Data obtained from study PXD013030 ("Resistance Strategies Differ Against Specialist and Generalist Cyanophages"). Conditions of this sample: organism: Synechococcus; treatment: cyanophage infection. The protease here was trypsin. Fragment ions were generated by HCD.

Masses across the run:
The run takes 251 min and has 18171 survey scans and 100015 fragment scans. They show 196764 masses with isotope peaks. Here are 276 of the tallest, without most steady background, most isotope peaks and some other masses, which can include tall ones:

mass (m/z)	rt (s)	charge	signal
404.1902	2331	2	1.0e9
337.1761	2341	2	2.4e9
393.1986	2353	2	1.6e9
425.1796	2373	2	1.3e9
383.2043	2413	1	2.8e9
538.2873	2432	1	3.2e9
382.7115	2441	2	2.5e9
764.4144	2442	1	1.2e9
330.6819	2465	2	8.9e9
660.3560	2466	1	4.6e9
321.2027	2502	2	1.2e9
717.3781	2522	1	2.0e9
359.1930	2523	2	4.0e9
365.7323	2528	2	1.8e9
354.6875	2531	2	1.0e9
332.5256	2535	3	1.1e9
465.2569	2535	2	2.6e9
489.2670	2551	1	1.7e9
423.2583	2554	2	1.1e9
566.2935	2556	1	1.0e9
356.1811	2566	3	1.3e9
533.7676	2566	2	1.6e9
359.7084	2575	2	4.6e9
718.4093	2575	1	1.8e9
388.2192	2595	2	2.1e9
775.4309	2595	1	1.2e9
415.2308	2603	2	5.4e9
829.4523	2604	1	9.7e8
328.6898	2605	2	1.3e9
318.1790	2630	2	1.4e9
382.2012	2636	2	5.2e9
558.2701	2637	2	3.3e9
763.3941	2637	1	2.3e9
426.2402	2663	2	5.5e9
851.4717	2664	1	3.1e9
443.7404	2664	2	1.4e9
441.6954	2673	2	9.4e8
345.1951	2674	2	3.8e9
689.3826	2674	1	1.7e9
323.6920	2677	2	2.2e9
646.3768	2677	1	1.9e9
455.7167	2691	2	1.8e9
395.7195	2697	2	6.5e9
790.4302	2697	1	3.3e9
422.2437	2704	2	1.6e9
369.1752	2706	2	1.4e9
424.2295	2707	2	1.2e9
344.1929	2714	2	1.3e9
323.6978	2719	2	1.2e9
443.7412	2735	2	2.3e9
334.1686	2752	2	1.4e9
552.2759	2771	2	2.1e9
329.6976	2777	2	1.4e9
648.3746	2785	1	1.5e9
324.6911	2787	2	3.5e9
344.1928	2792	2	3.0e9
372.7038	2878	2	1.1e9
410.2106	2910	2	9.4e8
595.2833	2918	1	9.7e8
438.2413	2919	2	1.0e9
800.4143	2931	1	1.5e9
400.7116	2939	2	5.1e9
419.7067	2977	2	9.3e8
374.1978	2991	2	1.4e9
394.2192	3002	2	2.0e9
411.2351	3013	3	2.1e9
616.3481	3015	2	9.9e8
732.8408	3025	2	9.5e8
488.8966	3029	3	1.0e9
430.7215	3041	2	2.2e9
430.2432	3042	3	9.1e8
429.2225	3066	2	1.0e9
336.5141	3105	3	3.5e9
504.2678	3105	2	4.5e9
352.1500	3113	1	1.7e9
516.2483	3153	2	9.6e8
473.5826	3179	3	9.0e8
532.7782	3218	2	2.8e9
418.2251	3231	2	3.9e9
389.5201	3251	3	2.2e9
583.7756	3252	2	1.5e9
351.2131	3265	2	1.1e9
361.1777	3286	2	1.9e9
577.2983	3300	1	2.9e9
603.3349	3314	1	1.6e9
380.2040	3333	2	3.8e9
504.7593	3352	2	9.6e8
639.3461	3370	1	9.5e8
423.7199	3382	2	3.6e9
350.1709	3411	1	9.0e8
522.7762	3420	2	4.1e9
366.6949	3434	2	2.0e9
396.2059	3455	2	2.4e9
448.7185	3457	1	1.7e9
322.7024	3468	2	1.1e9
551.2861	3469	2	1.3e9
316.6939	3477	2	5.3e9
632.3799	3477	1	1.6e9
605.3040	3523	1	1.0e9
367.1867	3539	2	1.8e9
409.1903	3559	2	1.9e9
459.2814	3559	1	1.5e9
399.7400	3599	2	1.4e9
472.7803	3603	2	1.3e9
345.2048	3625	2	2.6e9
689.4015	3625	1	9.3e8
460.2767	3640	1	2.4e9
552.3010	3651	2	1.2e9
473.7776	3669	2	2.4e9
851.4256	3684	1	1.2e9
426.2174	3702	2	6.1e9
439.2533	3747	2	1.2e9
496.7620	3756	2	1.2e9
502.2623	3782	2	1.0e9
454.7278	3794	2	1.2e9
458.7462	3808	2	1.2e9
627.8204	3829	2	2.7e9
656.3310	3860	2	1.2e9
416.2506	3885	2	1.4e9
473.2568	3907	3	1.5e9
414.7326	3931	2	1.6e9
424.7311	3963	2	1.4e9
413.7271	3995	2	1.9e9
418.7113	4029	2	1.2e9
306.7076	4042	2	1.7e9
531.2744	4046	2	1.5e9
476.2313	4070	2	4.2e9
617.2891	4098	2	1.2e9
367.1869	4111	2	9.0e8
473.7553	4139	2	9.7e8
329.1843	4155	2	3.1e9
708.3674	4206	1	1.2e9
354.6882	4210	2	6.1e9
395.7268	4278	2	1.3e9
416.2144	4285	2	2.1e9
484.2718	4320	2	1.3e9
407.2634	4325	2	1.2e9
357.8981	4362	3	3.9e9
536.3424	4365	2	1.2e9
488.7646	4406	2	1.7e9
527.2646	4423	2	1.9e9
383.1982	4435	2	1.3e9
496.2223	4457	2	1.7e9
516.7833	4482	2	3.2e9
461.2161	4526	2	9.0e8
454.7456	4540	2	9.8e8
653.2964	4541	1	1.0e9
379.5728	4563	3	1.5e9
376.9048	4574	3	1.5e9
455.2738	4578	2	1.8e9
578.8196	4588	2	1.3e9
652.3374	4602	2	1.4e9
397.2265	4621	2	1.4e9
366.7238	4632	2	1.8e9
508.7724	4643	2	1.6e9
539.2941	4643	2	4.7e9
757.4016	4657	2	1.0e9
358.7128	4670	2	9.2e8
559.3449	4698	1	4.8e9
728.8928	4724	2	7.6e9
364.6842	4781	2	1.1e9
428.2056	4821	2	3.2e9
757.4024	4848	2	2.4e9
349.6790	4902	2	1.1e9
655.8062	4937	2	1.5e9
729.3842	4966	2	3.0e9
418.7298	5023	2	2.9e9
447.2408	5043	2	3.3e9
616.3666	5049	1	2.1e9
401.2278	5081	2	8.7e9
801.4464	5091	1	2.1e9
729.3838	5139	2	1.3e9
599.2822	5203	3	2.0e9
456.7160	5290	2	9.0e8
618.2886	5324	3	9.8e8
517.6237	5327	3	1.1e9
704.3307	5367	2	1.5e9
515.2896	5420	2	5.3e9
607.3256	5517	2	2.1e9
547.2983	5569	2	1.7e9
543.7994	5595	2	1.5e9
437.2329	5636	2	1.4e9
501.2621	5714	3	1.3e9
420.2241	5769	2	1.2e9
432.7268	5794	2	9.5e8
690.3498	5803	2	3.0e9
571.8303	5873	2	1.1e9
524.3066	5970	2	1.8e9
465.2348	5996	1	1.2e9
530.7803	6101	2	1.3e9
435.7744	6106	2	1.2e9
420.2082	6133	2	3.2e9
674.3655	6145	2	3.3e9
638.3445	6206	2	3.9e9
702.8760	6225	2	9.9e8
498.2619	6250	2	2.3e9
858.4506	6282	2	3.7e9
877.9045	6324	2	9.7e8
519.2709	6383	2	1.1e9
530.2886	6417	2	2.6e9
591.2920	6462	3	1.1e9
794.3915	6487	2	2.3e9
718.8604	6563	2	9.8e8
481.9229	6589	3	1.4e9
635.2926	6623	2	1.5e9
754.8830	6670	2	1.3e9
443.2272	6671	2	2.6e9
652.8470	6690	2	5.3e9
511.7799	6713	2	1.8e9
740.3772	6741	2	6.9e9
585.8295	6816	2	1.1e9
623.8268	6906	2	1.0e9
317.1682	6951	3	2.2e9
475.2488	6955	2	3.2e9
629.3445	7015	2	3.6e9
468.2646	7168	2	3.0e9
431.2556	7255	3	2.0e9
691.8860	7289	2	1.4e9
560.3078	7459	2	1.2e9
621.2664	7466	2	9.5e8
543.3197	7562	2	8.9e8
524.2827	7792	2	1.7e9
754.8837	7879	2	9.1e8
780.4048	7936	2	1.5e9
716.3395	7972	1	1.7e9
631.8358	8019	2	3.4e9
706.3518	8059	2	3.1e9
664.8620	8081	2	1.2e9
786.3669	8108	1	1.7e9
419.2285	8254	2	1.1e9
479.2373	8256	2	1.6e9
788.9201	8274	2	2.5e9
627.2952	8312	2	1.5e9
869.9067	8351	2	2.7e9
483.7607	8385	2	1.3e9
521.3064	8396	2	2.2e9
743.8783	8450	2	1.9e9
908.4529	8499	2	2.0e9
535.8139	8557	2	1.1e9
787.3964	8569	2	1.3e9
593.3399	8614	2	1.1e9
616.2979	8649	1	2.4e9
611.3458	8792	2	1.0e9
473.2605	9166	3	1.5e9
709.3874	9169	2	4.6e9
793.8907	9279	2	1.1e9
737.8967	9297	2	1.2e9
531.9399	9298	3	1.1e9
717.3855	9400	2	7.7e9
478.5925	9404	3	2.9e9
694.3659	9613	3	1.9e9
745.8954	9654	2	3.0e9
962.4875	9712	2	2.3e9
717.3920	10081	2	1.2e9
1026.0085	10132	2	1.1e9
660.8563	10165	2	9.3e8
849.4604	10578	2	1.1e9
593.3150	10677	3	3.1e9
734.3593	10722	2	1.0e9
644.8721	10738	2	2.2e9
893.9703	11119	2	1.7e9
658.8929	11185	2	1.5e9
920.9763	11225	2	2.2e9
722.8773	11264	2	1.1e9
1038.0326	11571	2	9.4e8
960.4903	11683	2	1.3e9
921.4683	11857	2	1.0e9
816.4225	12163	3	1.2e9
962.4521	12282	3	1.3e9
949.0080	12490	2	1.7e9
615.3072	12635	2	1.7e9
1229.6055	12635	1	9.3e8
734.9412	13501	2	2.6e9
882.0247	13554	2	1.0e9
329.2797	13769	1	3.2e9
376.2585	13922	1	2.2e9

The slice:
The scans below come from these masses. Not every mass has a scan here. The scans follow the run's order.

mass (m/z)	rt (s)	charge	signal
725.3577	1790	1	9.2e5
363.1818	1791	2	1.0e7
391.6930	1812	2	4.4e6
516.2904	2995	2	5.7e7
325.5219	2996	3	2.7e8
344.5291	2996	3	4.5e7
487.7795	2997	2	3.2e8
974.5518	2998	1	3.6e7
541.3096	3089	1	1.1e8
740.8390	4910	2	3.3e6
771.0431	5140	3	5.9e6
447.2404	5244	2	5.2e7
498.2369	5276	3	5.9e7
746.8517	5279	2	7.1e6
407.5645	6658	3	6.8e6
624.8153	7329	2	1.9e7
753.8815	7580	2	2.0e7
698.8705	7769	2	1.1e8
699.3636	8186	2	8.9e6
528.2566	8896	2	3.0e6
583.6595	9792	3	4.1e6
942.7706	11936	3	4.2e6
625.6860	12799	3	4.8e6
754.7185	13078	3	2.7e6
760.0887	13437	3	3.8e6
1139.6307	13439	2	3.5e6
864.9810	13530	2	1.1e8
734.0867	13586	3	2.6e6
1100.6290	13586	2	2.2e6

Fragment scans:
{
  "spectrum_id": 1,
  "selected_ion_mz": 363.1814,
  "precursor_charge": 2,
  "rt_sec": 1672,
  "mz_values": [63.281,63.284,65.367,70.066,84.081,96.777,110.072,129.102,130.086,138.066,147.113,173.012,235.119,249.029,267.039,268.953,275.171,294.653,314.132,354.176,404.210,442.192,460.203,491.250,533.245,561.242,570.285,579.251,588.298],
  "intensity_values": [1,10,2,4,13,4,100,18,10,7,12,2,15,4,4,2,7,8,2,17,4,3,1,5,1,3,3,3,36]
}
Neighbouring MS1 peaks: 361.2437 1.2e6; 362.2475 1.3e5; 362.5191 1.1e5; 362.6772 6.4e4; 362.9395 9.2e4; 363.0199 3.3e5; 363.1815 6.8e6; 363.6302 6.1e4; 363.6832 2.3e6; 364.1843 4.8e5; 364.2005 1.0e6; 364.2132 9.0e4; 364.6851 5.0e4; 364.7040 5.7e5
Peptide matches: {"HPSEGAK": 0.99}
Annotated peaks:
110.072 → H immonium
588.298 → y6
129.102 → y1-H2O
354.176 → precursor-H2O^2+
235.119 → b2
84.081 → K-NH3 immonium
147.113 → y1
130.086 → y1-NH3
294.653 → y6^2+
275.171 → y3
491.250 → y5
70.066 → P immonium
404.210 → y4
579.251 → b6
442.192 → PSEGA internal
561.242 → b6-H2O
570.285 → y6-H2O
314.132 → PSE internal

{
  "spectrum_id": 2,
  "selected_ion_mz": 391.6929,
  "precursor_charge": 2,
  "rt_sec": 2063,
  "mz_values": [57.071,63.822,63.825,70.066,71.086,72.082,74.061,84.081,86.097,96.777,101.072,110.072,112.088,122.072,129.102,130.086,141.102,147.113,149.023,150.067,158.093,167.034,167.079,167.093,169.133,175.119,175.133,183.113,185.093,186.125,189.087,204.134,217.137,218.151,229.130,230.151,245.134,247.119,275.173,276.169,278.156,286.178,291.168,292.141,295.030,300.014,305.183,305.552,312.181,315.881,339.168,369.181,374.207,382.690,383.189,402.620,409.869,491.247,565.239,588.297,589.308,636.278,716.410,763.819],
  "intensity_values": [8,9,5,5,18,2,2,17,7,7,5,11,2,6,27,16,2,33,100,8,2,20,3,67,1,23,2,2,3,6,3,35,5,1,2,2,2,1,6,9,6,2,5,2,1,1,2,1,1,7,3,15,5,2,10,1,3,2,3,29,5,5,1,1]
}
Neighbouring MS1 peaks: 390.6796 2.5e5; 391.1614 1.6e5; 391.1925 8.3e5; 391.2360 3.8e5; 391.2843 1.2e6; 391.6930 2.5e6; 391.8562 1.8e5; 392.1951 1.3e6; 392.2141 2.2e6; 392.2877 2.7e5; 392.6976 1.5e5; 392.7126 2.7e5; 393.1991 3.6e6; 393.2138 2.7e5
Relative to scan 1, this peptide measures about 57.02 Da heavier. Shared peaks include that scan's y1, y3, y5 and y6. Moved by the same mass: that scan's b2 to 292.141, b6 to 636.278.
Peptide matches: {"(cam)-HPSEGAK": 0.55, "H(cam)PSEGAK": 0.35}
Positional isomers that this scan does not fully resolve.
Annotated peaks (best match):
167.093 → a1
147.113 → y1
588.297 → y6
129.102 → y1-H2O
84.081 → K-NH3 immonium
130.086 → y1-NH3
110.072 → H immonium
275.173 → y3
636.278 → b6
70.066 → P immonium
565.239 → b5
382.690 → precursor-H2O^2+
491.247 → y5
292.141 → b2
218.151 → y2

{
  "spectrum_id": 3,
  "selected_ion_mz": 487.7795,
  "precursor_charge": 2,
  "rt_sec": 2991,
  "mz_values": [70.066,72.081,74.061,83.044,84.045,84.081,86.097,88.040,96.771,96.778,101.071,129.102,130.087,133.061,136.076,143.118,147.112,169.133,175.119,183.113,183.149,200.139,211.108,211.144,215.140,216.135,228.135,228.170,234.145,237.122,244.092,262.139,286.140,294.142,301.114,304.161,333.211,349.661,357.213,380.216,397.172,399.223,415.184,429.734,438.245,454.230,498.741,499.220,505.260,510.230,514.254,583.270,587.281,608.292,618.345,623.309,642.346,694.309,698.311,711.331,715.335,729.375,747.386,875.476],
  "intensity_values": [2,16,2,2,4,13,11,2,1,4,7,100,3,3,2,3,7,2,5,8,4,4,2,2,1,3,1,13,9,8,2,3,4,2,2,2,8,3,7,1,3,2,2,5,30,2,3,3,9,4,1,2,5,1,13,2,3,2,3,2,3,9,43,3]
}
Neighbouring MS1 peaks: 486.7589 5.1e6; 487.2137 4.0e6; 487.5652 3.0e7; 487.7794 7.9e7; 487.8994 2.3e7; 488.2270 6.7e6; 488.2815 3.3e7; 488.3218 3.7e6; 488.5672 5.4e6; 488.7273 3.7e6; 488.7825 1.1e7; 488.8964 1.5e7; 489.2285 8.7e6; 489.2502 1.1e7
Peptide matches: {"VKELGDVSK": 0.99}
Annotated peaks:
129.102 → y1-H2O
747.386 → y7
438.245 → y8^2+
72.081 → V immonium
84.081 → K-NH3 immonium
618.345 → y6
228.170 → b2
86.097 → L/I immonium
729.375 → y7-H2O
234.145 → y2
505.260 → y5
333.211 → y3
147.112 → y1
357.213 → b3
429.734 → y8-NH3^2+
84.045 → E-H2O immonium
286.140 → LGD internal
130.087 → y1-NH3
875.476 → y8
216.135 → y2-H2O
642.346 → b6
88.040 → D immonium
415.184 → ELGD internal
211.144 → b2-NH3

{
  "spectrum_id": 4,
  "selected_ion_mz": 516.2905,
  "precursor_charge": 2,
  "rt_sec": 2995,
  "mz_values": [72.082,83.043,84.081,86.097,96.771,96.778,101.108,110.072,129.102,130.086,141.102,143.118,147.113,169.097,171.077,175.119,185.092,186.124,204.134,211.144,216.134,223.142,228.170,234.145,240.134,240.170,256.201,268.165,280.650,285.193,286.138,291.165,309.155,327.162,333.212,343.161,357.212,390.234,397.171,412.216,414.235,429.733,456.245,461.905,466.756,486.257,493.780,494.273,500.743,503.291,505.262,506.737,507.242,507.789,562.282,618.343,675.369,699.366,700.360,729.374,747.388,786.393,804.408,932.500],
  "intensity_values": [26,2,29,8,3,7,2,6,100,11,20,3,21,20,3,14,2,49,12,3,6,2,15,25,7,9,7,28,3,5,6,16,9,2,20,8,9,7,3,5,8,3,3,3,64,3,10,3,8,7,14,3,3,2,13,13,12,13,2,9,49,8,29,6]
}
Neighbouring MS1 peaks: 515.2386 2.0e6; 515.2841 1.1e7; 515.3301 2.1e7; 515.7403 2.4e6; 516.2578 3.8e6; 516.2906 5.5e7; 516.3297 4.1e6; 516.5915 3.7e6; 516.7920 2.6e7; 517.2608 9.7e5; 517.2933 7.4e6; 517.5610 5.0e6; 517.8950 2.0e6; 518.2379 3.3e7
Peptide matches: {"VK(cam)ELGDVSK": 0.45, "VKELGD(cam)VSK": 0.20, "VKE(cam)LGDVSK": 0.10}
Positional isomers that this scan does not fully resolve.
Annotated peaks (best match):
129.102 → y1-H2O
466.756 → y8^2+
747.388 → y7
84.081 → K-NH3 immonium
268.165 → b2-NH3
72.082 → V immonium
234.145 → y2
147.113 → y1
333.212 → y3
505.262 → y5
618.343 → y6
699.366 → b6
130.086 → y1-NH3
729.374 → y7-H2O
86.097 → L/I immonium
414.235 → b3
932.500 → y8
216.134 → y2-H2O
286.138 → LGD internal
285.193 → b2
101.108 → K immonium

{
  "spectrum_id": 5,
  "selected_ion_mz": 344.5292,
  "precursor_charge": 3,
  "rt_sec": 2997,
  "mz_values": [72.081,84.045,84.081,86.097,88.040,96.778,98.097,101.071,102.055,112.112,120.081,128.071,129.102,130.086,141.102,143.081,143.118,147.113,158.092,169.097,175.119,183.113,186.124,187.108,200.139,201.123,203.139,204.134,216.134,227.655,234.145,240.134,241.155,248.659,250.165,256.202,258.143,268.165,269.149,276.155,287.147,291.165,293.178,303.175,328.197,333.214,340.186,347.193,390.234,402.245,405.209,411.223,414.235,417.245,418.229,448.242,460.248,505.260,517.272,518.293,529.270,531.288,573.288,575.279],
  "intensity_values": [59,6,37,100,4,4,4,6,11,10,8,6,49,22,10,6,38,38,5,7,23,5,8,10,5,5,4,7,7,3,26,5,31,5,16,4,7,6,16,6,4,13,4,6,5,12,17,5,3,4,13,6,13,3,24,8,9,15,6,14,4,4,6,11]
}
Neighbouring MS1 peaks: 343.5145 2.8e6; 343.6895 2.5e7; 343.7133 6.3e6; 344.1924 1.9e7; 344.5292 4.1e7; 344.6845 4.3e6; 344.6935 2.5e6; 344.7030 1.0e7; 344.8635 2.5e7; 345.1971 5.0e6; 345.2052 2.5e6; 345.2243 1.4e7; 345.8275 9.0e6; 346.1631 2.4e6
Against scan 3, this peptide measures about 57.02 Da heavier. Shared peaks include scan 3's y1, y2, y3 and y5. Shifted by that mass: scan 3's b3 to 414.235.
Peptide matches: {"(cam)-VKELGDVSK": 0.65, "VK(cam)ELGDVSK": 0.05}
Positional isomers that this scan does not fully resolve.
Annotated peaks (best match):
86.097 → L/I immonium
72.081 → V immonium
129.102 → a1
147.113 → y1
84.081 → K-NH3 immonium
234.145 → y2
130.086 → y1-NH3
505.260 → y5
414.235 → b3
333.214 → y3
102.055 → E immonium
187.108 → VS internal
448.242 → y4
258.143 → KE internal
216.134 → y2-H2O
169.097 → VS-H2O internal
268.165 → b2-NH3
84.045 → E-H2O immonium
240.134 → KE-H2O internal
88.040 → D immonium

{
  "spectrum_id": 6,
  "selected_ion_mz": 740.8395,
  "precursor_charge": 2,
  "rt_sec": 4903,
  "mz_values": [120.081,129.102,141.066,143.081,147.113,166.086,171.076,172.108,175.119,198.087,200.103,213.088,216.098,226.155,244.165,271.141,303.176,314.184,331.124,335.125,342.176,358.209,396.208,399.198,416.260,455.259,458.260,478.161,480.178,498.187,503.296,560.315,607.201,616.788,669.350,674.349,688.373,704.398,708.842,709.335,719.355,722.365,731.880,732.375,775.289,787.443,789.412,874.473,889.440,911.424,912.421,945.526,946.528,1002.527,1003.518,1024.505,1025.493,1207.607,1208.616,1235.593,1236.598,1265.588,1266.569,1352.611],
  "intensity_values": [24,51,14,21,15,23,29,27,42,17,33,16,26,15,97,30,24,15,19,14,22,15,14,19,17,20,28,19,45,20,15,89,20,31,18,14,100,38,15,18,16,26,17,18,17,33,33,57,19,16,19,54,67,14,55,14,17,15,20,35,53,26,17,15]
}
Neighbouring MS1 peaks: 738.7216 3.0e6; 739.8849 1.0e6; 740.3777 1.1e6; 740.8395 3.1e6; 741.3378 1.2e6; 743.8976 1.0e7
Peptide matches: no confident match

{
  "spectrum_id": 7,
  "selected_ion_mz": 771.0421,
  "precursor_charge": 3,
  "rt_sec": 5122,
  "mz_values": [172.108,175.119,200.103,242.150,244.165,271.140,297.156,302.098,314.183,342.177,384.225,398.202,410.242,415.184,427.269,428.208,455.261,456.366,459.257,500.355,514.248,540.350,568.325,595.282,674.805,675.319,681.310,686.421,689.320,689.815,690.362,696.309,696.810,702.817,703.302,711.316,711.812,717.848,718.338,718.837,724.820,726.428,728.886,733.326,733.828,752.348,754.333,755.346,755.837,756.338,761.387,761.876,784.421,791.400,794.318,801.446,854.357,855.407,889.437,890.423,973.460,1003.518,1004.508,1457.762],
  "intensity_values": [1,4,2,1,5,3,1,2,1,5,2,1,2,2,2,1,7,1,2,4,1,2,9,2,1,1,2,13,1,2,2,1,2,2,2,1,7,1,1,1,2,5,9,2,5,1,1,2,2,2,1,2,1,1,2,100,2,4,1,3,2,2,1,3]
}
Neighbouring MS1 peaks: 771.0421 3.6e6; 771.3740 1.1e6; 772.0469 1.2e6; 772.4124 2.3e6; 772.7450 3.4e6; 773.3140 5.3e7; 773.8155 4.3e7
Peptide matches: unknown

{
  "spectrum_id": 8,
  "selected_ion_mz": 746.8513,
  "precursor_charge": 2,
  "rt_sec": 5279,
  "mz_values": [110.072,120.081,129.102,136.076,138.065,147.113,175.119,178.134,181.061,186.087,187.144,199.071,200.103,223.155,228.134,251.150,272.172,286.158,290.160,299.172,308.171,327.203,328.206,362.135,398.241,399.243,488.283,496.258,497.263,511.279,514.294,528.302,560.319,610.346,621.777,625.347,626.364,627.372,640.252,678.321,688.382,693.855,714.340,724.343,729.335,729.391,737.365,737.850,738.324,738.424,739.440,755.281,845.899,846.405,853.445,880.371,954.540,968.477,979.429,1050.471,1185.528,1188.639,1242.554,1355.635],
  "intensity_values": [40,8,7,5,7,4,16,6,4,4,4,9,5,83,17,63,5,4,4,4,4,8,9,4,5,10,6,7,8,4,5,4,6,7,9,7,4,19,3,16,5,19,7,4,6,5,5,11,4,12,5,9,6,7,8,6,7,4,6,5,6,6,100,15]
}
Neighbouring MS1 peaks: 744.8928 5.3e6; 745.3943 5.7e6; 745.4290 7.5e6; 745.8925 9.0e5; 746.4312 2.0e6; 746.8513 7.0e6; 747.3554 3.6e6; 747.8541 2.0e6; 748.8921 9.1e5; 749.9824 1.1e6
Peptide matches: {"HIGGC(cam)DDLHALER": 0.99}
Annotated peaks:
1242.554 → y11
223.155 → a2
251.150 → b2
110.072 → H immonium
228.134 → IGG internal
175.119 → y1
678.321 → y12^2+
1355.635 → y12
738.424 → y6
737.850 → precursor-H2O^2+
755.281 → b7
621.777 → y11^2+
853.445 → y7
625.347 → y5
488.283 → y4
1185.528 → y10
290.160 → b3-H2O
968.477 → y8
308.171 → b3
640.252 → b6

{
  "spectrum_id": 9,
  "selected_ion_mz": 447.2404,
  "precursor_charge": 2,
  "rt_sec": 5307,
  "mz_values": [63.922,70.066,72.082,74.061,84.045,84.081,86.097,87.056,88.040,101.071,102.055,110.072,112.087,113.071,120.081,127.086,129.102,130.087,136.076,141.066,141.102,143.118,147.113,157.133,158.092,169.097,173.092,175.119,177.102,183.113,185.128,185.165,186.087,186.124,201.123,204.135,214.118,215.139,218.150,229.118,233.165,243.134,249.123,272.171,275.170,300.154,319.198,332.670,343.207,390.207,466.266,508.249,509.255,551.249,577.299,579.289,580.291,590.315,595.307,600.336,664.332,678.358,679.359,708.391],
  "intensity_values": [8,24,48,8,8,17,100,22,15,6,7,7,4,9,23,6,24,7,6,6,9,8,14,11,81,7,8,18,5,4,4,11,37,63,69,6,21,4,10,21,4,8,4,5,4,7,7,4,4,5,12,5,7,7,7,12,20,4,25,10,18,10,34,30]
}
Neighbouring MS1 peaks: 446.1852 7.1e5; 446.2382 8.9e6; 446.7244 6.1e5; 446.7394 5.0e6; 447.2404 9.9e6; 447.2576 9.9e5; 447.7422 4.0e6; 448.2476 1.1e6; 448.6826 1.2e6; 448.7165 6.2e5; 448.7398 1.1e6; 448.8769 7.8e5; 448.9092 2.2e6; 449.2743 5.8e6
Peptide matches: {"(cam)-GAIEFTAK": 0.70}
Annotated peaks:
86.097 → L/I immonium
158.092 → a2
201.123 → y2-NH3
186.087 → b2
708.391 → y6
595.307 → y5
129.102 → y1-H2O
120.081 → F immonium
87.056 → a1
84.081 → K-NH3 immonium
147.113 → y1
466.266 → y4
157.133 → AI-CO internal
218.150 → y2
243.134 → IE internal
74.061 → T immonium
173.092 → TA internal
84.045 → E-H2O immonium
102.055 → E immonium
319.198 → y3
130.087 → y1-NH3
577.299 → y5-H2O
185.128 → AI internal
249.123 → FT internal
215.139 → IE-CO internal

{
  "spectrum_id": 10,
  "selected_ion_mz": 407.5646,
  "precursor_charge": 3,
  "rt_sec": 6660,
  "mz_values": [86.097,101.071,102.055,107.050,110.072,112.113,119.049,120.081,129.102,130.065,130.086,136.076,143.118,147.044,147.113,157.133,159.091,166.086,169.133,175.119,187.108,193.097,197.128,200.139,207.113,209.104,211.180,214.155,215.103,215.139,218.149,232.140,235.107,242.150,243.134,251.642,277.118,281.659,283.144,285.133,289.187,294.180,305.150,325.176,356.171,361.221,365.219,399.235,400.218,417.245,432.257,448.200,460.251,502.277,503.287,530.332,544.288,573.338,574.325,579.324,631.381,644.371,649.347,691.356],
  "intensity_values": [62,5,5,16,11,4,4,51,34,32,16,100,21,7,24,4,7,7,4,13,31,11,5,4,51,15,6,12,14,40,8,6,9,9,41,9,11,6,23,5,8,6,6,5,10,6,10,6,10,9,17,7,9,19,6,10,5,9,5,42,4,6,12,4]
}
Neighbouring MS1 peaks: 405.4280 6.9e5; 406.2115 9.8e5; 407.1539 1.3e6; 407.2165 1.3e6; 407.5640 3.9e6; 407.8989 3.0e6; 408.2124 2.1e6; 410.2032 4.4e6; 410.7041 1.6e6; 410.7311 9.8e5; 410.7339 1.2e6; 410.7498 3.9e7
Peptide matches: {"KQFWTLQAAK": 0.99}
Annotated peaks:
86.097 → L/I immonium
120.081 → b2-H2O^2+
129.102 → y1-H2O
147.113 → y1
502.277 → b8^2+
130.086 → y1-NH3
400.218 → y4-NH3
530.332 → y5
417.245 → y4
218.149 → y2
289.187 → y3
159.091 → W immonium
399.235 → y4-H2O
101.071 → Q immonium
691.356 → b5
200.139 → y2-H2O
631.381 → y6

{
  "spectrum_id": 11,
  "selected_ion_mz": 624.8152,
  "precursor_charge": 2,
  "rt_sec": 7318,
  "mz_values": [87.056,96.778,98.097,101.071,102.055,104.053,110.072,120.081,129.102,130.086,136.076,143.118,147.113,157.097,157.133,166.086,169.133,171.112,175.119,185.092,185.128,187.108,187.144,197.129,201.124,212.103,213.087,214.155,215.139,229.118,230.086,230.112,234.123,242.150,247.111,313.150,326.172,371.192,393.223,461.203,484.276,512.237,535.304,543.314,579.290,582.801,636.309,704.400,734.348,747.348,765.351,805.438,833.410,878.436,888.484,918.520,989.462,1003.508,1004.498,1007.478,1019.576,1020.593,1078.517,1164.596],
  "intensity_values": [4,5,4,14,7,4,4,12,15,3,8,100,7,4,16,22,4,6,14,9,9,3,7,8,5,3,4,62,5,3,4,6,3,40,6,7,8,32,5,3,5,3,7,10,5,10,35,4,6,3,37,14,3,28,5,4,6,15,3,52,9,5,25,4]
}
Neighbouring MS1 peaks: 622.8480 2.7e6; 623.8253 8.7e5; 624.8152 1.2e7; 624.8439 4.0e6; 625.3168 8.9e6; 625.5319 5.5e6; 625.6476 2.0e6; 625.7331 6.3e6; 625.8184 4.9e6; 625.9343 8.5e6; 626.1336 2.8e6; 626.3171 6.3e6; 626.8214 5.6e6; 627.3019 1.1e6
Peptide matches: {"(cam)-LAELEGGEAFR": 0.80}
Annotated peaks:
143.118 → a1
214.155 → a2
1007.478 → y9
242.150 → b2
765.351 → y7
636.309 → y6
371.192 → b3
878.436 → y8
1078.517 → y10
175.119 → y1
120.081 → F immonium
102.055 → E immonium
989.462 → y9-H2O
171.112 → b1
393.223 → y3
579.290 → y5
484.276 → b4
747.348 → y7-H2O

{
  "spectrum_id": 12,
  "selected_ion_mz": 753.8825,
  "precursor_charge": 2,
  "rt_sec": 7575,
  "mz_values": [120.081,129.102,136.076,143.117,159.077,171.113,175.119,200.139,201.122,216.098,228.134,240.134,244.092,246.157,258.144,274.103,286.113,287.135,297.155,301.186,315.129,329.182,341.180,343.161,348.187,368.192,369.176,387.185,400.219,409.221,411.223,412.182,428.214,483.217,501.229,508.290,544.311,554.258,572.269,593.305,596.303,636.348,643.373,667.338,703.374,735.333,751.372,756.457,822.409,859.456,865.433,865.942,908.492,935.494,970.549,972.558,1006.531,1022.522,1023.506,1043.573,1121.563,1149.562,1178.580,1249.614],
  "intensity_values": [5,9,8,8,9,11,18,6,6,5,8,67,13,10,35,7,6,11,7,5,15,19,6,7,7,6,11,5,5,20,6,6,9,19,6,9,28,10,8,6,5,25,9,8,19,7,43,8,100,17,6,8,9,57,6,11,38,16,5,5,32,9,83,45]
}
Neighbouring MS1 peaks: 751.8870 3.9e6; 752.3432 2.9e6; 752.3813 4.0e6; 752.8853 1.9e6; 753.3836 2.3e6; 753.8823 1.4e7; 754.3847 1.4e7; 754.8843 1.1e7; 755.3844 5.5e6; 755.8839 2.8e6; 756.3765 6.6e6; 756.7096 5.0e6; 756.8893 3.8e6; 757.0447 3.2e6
Peptide matches: {"ASVAGDALADQVYAR": 0.99}
Annotated peaks:
822.409 → y7
1178.580 → y11
240.134 → b3-H2O
935.494 → y8
1249.614 → y12
751.372 → y6
1006.531 → y9
258.144 → b3
1121.563 → y10
636.348 → y5
409.221 → y3
483.217 → b6-H2O
329.182 → b4
175.119 → y1
315.129 → ADQ internal
244.092 → DQ internal
171.113 → VA internal
554.258 → b7-H2O
246.157 → y2
508.290 → y4
159.077 → b2
428.214 → LADQ internal
667.338 → b8-H2O
143.117 → VA-CO internal
136.076 → Y immonium
228.134 → QV internal
572.269 → b7
343.161 → DQV internal
501.229 → b6
368.192 → b5-H2O
200.139 → QV-CO internal
301.186 → a4
216.098 → DQ-CO internal

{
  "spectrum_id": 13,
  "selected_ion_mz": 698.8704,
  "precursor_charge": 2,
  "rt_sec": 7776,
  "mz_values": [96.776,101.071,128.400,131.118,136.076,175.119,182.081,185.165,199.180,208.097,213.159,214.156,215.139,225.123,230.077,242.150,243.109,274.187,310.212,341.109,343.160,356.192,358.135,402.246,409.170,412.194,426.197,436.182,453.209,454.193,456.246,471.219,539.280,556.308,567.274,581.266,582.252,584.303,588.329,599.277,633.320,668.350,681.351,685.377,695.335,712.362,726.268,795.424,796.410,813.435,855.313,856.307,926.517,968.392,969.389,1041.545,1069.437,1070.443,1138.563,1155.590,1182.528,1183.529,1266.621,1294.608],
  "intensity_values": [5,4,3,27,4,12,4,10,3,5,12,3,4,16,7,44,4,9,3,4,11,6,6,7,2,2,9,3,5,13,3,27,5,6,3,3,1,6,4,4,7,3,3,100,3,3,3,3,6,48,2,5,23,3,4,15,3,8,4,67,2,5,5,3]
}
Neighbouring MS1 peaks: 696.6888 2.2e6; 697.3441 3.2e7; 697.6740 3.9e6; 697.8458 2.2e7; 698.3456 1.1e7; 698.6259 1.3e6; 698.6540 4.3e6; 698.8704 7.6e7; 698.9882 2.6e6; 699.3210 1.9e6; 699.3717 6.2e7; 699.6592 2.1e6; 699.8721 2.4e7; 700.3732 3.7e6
Peptide matches: {"LQNDIQPWQVR": 0.99}
Annotated peaks:
685.377 → y5
1155.590 → y9
813.435 → y6
242.150 → b2
471.219 → b4
926.517 → y7
225.123 → b2-NH3
1041.545 → y8
454.193 → b4-NH3
175.119 → y1
343.160 → NDI internal
274.187 → y2
230.077 → ND internal
402.246 → y3
633.320 → y10-H2O^2+
584.303 → b5
356.192 → b3
358.135 → QND internal
796.410 → y6-NH3
556.308 → a5
1266.621 → y10-NH3
453.209 → b4-H2O
588.329 → y4
1138.563 → y9-NH3
101.071 → Q immonium
243.109 → QN internal
567.274 → b5-NH3
712.362 → b6
214.156 → a2
668.350 → y5-NH3
695.335 → b6-NH3
412.194 → QPW internal

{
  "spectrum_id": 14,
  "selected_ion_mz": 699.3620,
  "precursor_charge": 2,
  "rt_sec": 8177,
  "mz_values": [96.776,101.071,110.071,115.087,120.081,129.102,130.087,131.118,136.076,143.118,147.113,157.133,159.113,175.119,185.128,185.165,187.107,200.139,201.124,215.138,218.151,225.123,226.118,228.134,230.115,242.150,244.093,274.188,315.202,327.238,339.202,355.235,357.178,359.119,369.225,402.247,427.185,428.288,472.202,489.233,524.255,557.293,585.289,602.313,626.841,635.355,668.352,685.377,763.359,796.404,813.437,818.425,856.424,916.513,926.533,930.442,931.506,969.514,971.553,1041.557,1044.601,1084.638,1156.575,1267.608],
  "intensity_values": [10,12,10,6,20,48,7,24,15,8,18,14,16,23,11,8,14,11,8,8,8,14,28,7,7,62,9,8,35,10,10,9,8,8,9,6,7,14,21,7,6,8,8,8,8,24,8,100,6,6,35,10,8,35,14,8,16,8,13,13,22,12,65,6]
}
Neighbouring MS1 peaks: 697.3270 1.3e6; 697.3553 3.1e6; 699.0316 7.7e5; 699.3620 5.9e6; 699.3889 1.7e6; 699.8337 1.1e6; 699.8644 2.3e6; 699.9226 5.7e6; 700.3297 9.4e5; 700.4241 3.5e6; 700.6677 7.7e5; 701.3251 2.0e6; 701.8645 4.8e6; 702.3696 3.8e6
Relative to scan 13, the neutral mass is about 0.98 Da heavier. Recurring here: scan 13's b2, y1, y2, y3, y5, y6, y7 and y8. Moved by the same mass: that scan's b3 to 357.178, b4 to 472.202, b5 to 585.289, y9 to 1156.575.
Peptide matches: {"LQN(deam)DIQPWQVR": 0.99}
Annotated peaks:
685.377 → y5
1156.575 → y9
242.150 → b2
813.437 → y6
175.119 → y1
472.202 → b4
225.123 → b2-NH3
926.533 → y7
1041.557 → y8
101.071 → Q immonium
339.202 → IQP internal
357.178 → b3
359.119 → QN(deam)D internal
668.352 → y5-NH3
557.293 → a5
585.289 → b5
274.188 → y2
1267.608 → y10-NH3
796.404 → y6-NH3
402.247 → y3

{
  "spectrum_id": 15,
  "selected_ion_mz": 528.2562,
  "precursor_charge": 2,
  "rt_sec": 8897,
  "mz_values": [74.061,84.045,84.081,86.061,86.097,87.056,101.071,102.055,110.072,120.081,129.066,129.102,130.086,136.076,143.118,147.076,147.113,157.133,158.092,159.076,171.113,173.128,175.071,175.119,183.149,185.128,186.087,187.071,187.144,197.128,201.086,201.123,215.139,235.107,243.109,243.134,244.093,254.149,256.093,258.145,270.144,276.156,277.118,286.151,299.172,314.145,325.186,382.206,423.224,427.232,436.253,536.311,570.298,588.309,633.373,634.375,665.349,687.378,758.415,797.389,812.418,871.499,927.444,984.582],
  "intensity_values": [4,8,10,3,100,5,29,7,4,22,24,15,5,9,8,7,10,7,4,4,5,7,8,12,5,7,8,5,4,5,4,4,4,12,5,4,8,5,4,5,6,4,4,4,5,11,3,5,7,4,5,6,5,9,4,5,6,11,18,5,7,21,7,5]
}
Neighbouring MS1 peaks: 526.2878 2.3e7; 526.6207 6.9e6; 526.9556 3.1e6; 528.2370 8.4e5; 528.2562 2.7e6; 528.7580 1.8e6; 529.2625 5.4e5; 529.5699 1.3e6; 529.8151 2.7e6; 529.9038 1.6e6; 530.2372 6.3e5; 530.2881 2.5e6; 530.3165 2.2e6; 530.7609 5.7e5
Peptide matches: {"GADFELFEK": 0.99}
Annotated peaks:
86.097 → L/I immonium
101.071 → a2
129.066 → b2
120.081 → F immonium
129.102 → y1-H2O
147.113 → y1
84.081 → K-NH3 immonium
244.093 → b3
84.045 → E-H2O immonium
812.418 → y6
102.055 → E immonium
927.444 → y7
423.224 → y3
665.349 → y5
536.311 → y4
130.086 → y1-NH3
187.071 → AD internal
258.145 → y2-H2O
276.156 → y2
243.134 → EL internal
215.139 → EL-CO internal
277.118 → FE internal
159.076 → AD-CO internal

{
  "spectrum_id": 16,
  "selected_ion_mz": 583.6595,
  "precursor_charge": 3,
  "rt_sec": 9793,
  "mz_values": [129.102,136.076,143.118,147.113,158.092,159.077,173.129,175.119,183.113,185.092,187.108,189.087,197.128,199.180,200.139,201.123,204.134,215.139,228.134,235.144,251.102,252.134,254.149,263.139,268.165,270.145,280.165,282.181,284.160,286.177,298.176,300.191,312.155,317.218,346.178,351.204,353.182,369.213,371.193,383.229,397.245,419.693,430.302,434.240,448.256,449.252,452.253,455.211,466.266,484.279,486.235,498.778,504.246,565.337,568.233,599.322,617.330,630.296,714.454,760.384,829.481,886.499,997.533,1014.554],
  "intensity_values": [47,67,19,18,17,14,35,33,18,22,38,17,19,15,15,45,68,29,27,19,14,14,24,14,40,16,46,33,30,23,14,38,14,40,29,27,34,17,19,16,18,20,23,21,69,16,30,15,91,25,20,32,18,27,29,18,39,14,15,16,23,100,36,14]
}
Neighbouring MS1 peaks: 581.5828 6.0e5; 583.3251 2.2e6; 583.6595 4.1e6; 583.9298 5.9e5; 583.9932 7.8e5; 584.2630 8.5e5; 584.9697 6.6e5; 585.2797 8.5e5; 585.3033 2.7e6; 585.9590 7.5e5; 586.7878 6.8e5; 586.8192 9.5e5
Peptide matches: {"LSYVATVQGN(deam)GNLLIGK selected as M+1": 0.85}
Annotated peaks:
886.499 → y9
204.134 → y2
136.076 → Y immonium
129.102 → y1-H2O
201.123 → b2
317.218 → y3
617.330 → b6-H2O
300.191 → y3-NH3
187.108 → y2-NH3
997.533 → y10-NH3
173.129 → a2
346.178 → b3-H2O
829.481 → y8
430.302 → y4
183.113 → b2-H2O
147.113 → y1
599.322 → y12-NH3^2+
714.454 → y7
1014.554 → y10

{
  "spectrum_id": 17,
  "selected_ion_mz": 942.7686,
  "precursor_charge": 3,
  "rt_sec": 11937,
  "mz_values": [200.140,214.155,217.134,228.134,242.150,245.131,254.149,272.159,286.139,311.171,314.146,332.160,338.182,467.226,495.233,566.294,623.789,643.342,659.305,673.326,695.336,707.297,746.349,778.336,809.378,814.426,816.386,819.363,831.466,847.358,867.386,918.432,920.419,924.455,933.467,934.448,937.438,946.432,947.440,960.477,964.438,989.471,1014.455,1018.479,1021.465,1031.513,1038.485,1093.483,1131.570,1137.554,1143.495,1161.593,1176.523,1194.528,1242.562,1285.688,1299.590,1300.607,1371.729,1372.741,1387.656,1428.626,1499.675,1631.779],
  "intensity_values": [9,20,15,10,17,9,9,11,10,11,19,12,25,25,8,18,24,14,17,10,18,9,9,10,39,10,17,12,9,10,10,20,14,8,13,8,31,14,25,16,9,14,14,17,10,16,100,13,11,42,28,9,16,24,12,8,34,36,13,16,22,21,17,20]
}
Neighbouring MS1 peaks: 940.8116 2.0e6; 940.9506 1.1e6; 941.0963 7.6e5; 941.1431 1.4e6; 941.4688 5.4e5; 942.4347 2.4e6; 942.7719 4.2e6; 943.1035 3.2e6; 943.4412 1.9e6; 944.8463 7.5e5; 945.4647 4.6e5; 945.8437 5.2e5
Peptide matches: {"TAANSFDASVETPFSYVTQNEVEYR selected as M+1": 0.99}
Annotated peaks:
1038.485 → y8
1137.554 → y9
809.378 → y6
1300.607 → y10
937.438 → y7
338.182 → y2
467.226 → y3
947.440 → b10-H2O M+1
1194.528 → b12
1387.656 → y11
1631.779 → y13
695.336 → y5
566.294 → y4
816.386 → y13^2+
1176.523 → b12-H2O
217.134 → PF-CO internal
946.432 → b10-H2O
920.419 → y7-NH3
1093.483 → b11
332.160 → PFS internal
847.358 → b9-H2O
778.336 → b8
1021.465 → y8-NH3
707.297 → b7
964.438 → b10
245.131 → PF internal

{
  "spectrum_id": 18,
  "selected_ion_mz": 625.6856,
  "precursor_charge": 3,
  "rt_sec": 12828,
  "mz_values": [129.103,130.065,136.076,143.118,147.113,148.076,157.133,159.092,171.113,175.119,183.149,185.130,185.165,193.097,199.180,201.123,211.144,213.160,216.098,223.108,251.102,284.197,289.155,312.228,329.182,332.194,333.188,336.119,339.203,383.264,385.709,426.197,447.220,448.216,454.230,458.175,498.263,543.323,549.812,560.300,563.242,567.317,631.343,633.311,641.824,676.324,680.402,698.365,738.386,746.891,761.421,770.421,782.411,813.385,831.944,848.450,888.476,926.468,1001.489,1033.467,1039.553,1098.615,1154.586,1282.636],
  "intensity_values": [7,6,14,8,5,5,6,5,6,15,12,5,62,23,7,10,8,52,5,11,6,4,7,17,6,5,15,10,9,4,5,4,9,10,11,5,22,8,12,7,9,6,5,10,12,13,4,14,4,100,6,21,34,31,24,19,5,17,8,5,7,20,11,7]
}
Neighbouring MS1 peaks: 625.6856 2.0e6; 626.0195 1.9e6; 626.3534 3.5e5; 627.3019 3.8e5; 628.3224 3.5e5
Peptide matches: {"LVVAPLQDLLHLDDSAR": 0.99}
Annotated peaks:
746.891 → y13^2+
185.165 → a2
213.160 → b2
782.411 → y14^2+
813.385 → y7
831.944 → y15^2+
926.468 → y8
312.228 → b3
333.188 → y3
175.119 → y1
698.365 → y12^2+
676.324 → y6
183.149 → PL-CO internal
641.824 → y11^2+
1154.586 → y10
454.230 → PLQD internal
633.311 → y11-NH3^2+
448.216 → y4
563.242 → y5
339.203 → PLQ internal
211.144 → PL internal
143.118 → VA-CO internal
1039.553 → y9
1282.636 → y11
567.317 → PLQDL internal
171.113 → VA internal
216.098 → y4-NH3^2+
383.264 → b4
680.402 → PLQDLL internal

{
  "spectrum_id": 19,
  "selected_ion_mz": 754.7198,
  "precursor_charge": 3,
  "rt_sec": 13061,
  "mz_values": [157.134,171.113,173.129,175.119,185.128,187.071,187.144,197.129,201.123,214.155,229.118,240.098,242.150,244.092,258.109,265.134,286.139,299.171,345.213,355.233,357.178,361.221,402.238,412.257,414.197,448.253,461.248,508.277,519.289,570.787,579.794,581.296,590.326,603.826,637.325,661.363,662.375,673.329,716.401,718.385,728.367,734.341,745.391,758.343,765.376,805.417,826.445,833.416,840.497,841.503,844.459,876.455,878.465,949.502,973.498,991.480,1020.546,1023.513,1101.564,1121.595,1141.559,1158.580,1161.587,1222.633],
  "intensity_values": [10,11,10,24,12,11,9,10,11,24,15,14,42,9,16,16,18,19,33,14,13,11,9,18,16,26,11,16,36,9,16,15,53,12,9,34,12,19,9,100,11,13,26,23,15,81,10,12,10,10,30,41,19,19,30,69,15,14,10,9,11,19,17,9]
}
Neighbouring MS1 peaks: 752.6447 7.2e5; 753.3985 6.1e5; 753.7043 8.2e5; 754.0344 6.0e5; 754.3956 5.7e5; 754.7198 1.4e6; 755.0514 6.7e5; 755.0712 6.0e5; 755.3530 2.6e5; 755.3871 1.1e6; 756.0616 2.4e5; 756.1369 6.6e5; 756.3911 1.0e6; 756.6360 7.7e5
Peptide matches: {"QLLQDFVEQGLDASGAAASSVR": 0.98}
Annotated peaks:
718.385 → y8
805.417 → y9
991.480 → y11
590.326 → y6
242.150 → b2
876.455 → y10
519.289 → y5
661.363 → y7
844.459 → b7
973.498 → b8
745.391 → b6
448.253 → y4
214.155 → a2
175.119 → y1
299.171 → QGL internal
1158.580 → b10
286.139 → GLD internal
1161.587 → y13
414.197 → VEQG internal
258.109 → EQ internal
581.296 → y13^2+
229.118 → VE internal
240.098 → EQ-H2O internal
355.233 → b3
357.178 → LQD internal
1141.559 → b10-NH3
201.123 → VE-CO internal
728.367 → b6-NH3
187.071 → DA internal
361.221 → y3
171.113 → GL internal
826.445 → b7-H2O
1101.564 → b9
244.092 → QD internal

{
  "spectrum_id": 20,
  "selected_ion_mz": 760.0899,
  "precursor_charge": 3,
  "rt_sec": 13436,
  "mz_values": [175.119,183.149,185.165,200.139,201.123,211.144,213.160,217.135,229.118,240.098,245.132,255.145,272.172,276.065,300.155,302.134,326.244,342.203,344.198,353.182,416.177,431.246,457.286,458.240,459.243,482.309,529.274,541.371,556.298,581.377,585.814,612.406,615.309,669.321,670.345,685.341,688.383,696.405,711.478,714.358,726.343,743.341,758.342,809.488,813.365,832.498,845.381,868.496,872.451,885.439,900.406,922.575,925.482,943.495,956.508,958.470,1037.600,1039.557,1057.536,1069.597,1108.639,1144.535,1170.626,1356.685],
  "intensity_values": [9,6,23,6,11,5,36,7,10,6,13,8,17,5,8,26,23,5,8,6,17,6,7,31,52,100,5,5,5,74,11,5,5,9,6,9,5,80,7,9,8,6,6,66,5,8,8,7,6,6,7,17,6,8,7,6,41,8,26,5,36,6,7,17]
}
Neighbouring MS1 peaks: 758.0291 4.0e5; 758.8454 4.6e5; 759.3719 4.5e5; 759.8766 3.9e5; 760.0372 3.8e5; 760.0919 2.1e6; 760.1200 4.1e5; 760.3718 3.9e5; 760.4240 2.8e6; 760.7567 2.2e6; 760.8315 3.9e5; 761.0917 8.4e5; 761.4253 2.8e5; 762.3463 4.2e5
Peptide matches: {"IVLMSSGPSANIADIIDVPLPR": 0.99}
Annotated peaks:
482.309 → y4
696.405 → y6
581.377 → y5
809.488 → y7
1037.600 → y9
213.160 → b2
1108.639 → y10
1057.536 → b11
326.244 → b3
185.165 → a2
1356.685 → b14
272.172 → y2
922.575 → y8
245.132 → LM internal
201.123 → DI-CO internal
229.118 → DI internal
175.119 → y1
255.145 → y2-NH3
344.198 → VLM internal
943.495 → b10
300.155 → IAD internal
1170.626 → b12
457.286 → b4
872.451 → b9
183.149 → PL-CO internal
925.482 → b10-H2O
211.144 → PL internal
342.203 → DII internal

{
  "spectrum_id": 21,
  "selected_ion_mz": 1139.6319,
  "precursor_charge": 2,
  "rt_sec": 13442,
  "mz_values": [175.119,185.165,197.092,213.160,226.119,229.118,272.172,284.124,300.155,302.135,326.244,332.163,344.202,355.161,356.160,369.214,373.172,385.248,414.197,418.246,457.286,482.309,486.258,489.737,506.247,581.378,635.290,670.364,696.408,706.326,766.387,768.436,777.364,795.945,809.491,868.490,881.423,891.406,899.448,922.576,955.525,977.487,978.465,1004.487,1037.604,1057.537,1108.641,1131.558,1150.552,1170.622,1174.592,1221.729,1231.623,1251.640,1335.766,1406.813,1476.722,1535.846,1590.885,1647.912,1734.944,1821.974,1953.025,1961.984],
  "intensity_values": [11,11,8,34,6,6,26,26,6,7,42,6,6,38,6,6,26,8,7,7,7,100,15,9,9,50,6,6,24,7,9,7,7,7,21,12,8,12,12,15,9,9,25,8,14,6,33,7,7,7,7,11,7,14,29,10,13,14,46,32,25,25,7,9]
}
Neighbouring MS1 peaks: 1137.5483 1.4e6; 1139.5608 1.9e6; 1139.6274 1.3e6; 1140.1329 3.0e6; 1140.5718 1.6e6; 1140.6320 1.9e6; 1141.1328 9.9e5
The same neutral mass as scan 20, at another charge and at about the same time. Shared peaks include scan 20's y2, y4, y5, y6, y7, y8, y9 and y10.
Peptide matches: {"IVLMSSGPSANIADIIDVPLPR": 0.99}
Annotated peaks:
482.309 → y4
581.378 → y5
1590.885 → y15
326.244 → b3
213.160 → b2
1108.641 → y10
1647.912 → y16
1335.766 → y12
272.172 → y2
1821.974 → y18
1734.944 → y17
696.408 → y6
809.491 → y7
922.576 → y8
1037.604 → y9
1221.729 → y11
185.165 → a2
175.119 → y1
1406.813 → y13
795.945 → y15^2+
1170.622 → b12
414.197 → NIAD internal
1953.025 → y19
457.286 → b4
1057.537 → b11
229.118 → DI internal
670.364 → b7-H2O
300.155 → IAD internal
332.163 → LMS internal
344.202 → VLM internal

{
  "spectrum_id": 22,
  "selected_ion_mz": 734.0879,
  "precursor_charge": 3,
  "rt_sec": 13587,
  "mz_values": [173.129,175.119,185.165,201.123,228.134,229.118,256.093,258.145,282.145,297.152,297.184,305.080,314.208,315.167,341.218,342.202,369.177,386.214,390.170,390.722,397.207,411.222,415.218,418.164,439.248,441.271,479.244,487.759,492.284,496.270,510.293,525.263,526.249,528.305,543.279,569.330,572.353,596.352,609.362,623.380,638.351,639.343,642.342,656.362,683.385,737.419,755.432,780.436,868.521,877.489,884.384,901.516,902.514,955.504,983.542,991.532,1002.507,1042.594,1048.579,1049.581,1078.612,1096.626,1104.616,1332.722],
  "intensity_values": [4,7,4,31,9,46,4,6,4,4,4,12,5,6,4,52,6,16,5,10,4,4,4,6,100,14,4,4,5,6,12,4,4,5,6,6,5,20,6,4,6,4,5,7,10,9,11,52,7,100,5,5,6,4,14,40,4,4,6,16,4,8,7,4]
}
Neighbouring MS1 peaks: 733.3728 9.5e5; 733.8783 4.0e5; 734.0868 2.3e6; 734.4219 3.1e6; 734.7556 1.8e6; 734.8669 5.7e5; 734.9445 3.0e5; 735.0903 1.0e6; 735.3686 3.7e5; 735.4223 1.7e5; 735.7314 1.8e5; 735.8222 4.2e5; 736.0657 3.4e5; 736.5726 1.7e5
Peptide matches: {"DLLVQSVLDLINPPSPLPNR": 0.90}
Annotated peaks:
877.489 → y8
439.248 → y8^2+
780.436 → y7
342.202 → b3
229.118 → b2
991.532 → y9
201.123 → a2
596.352 → y5
386.214 → y3
441.271 → b4
983.542 → b9
755.432 → b7
683.385 → y6
390.722 → y7^2+
737.419 → b7-H2O
228.134 → VQ internal
1096.626 → b10
175.119 → y1
656.362 → b6
1104.616 → y10
868.521 → b8
638.351 → b6-H2O
496.270 → y9^2+
315.167 → VQS internal
569.330 → b5
314.208 → a3
492.284 → PPSPL internal
1332.722 → y12
282.145 → PPS internal
487.759 → y9-NH3^2+
341.218 → LVQ internal
415.218 → SVLD internal
1078.612 → b10-H2O

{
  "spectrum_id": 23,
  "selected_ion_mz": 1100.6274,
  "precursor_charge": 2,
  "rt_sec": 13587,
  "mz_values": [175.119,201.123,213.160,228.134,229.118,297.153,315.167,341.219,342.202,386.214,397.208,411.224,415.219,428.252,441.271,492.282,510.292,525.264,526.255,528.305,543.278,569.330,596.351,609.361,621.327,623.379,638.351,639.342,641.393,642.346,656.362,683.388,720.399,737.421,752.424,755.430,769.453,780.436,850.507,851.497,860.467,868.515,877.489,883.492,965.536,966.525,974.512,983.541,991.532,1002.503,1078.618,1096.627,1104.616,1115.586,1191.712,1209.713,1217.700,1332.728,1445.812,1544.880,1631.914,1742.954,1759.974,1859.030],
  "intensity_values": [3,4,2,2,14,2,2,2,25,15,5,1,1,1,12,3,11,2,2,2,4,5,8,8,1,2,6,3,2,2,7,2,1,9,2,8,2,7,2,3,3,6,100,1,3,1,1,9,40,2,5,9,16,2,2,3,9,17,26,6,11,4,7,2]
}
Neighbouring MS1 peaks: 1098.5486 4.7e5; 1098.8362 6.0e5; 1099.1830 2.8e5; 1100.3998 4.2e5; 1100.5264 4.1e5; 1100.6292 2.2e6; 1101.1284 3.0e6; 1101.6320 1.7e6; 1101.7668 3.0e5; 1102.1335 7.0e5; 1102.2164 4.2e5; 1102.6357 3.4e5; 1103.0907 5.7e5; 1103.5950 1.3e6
Same neutral mass as scan 22, at another charge and at about the same time. Recurring here: scan 22's y3, y5, y6, y7, y8, y9, y10 and y12.
Peptide matches: {"DLLVQSVLDLINPPSPLPNR": 0.90}
Annotated peaks:
877.489 → y8
991.532 → y9
1445.812 → y13
342.202 → b3
1332.728 → y12
1104.616 → y10
386.214 → y3
229.118 → b2
441.271 → b4
1631.914 → y15
737.421 → b7-H2O
983.541 → b9
1096.627 → b10
1217.700 → y11
596.351 → y5
755.430 → b7
1759.974 → y16
656.362 → b6
780.436 → y7
638.351 → b6-H2O
868.515 → b8
1544.880 → y14
569.330 → b5
1078.618 → b10-H2O
201.123 → a2
1742.954 → y16-NH3
175.119 → y1
1209.713 → b11
965.536 → b9-H2O
860.467 → y8-NH3
492.282 → PPSPL internal
228.134 → VQ internal
850.507 → b8-H2O
341.219 → LVQ internal
683.388 → y6
315.167 → VQS internal
1859.030 → y17
213.160 → LV internal
974.512 → y9-NH3
428.252 → LVQS internal
415.219 → SVLD internal

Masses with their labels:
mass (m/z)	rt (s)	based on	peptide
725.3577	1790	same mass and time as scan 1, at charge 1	HPSEGAK
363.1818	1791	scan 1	HPSEGAK
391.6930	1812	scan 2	(cam)-HPSEGAK (site uncertain)
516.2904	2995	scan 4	VK(cam)ELGDVSK (only a guess)
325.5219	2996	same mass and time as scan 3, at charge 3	VKELGDVSK
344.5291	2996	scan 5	(cam)-VKELGDVSK (uncertain)
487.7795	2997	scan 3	VKELGDVSK
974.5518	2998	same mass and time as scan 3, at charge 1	VKELGDVSK
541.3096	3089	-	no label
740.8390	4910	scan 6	no label
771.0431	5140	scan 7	no label
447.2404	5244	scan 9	(cam)-GAIEFTAK (uncertain)
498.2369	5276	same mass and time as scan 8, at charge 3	HIGGC(cam)DDLHALER
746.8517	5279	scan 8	HIGGC(cam)DDLHALER
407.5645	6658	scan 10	KQFWTLQAAK
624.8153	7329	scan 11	(cam)-LAELEGGEAFR (uncertain)
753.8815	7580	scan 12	ASVAGDALADQVYAR
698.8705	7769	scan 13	LQNDIQPWQVR
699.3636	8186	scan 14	LQN(deam)DIQPWQVR
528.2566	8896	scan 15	GADFELFEK
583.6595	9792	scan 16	LSYVATVQGN(deam)GNLLIGK selected as M+1
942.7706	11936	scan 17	TAANSFDASVETPFSYVTQNEVEYR selected as M+1
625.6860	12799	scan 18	LVVAPLQDLLHLDDSAR
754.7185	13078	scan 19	QLLQDFVEQGLDASGAAASSVR
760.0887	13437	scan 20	IVLMSSGPSANIADIIDVPLPR
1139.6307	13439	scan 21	IVLMSSGPSANIADIIDVPLPR
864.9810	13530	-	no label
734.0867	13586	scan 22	DLLVQSVLDLINPPSPLPNR
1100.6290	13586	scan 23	DLLVQSVLDLINPPSPLPNR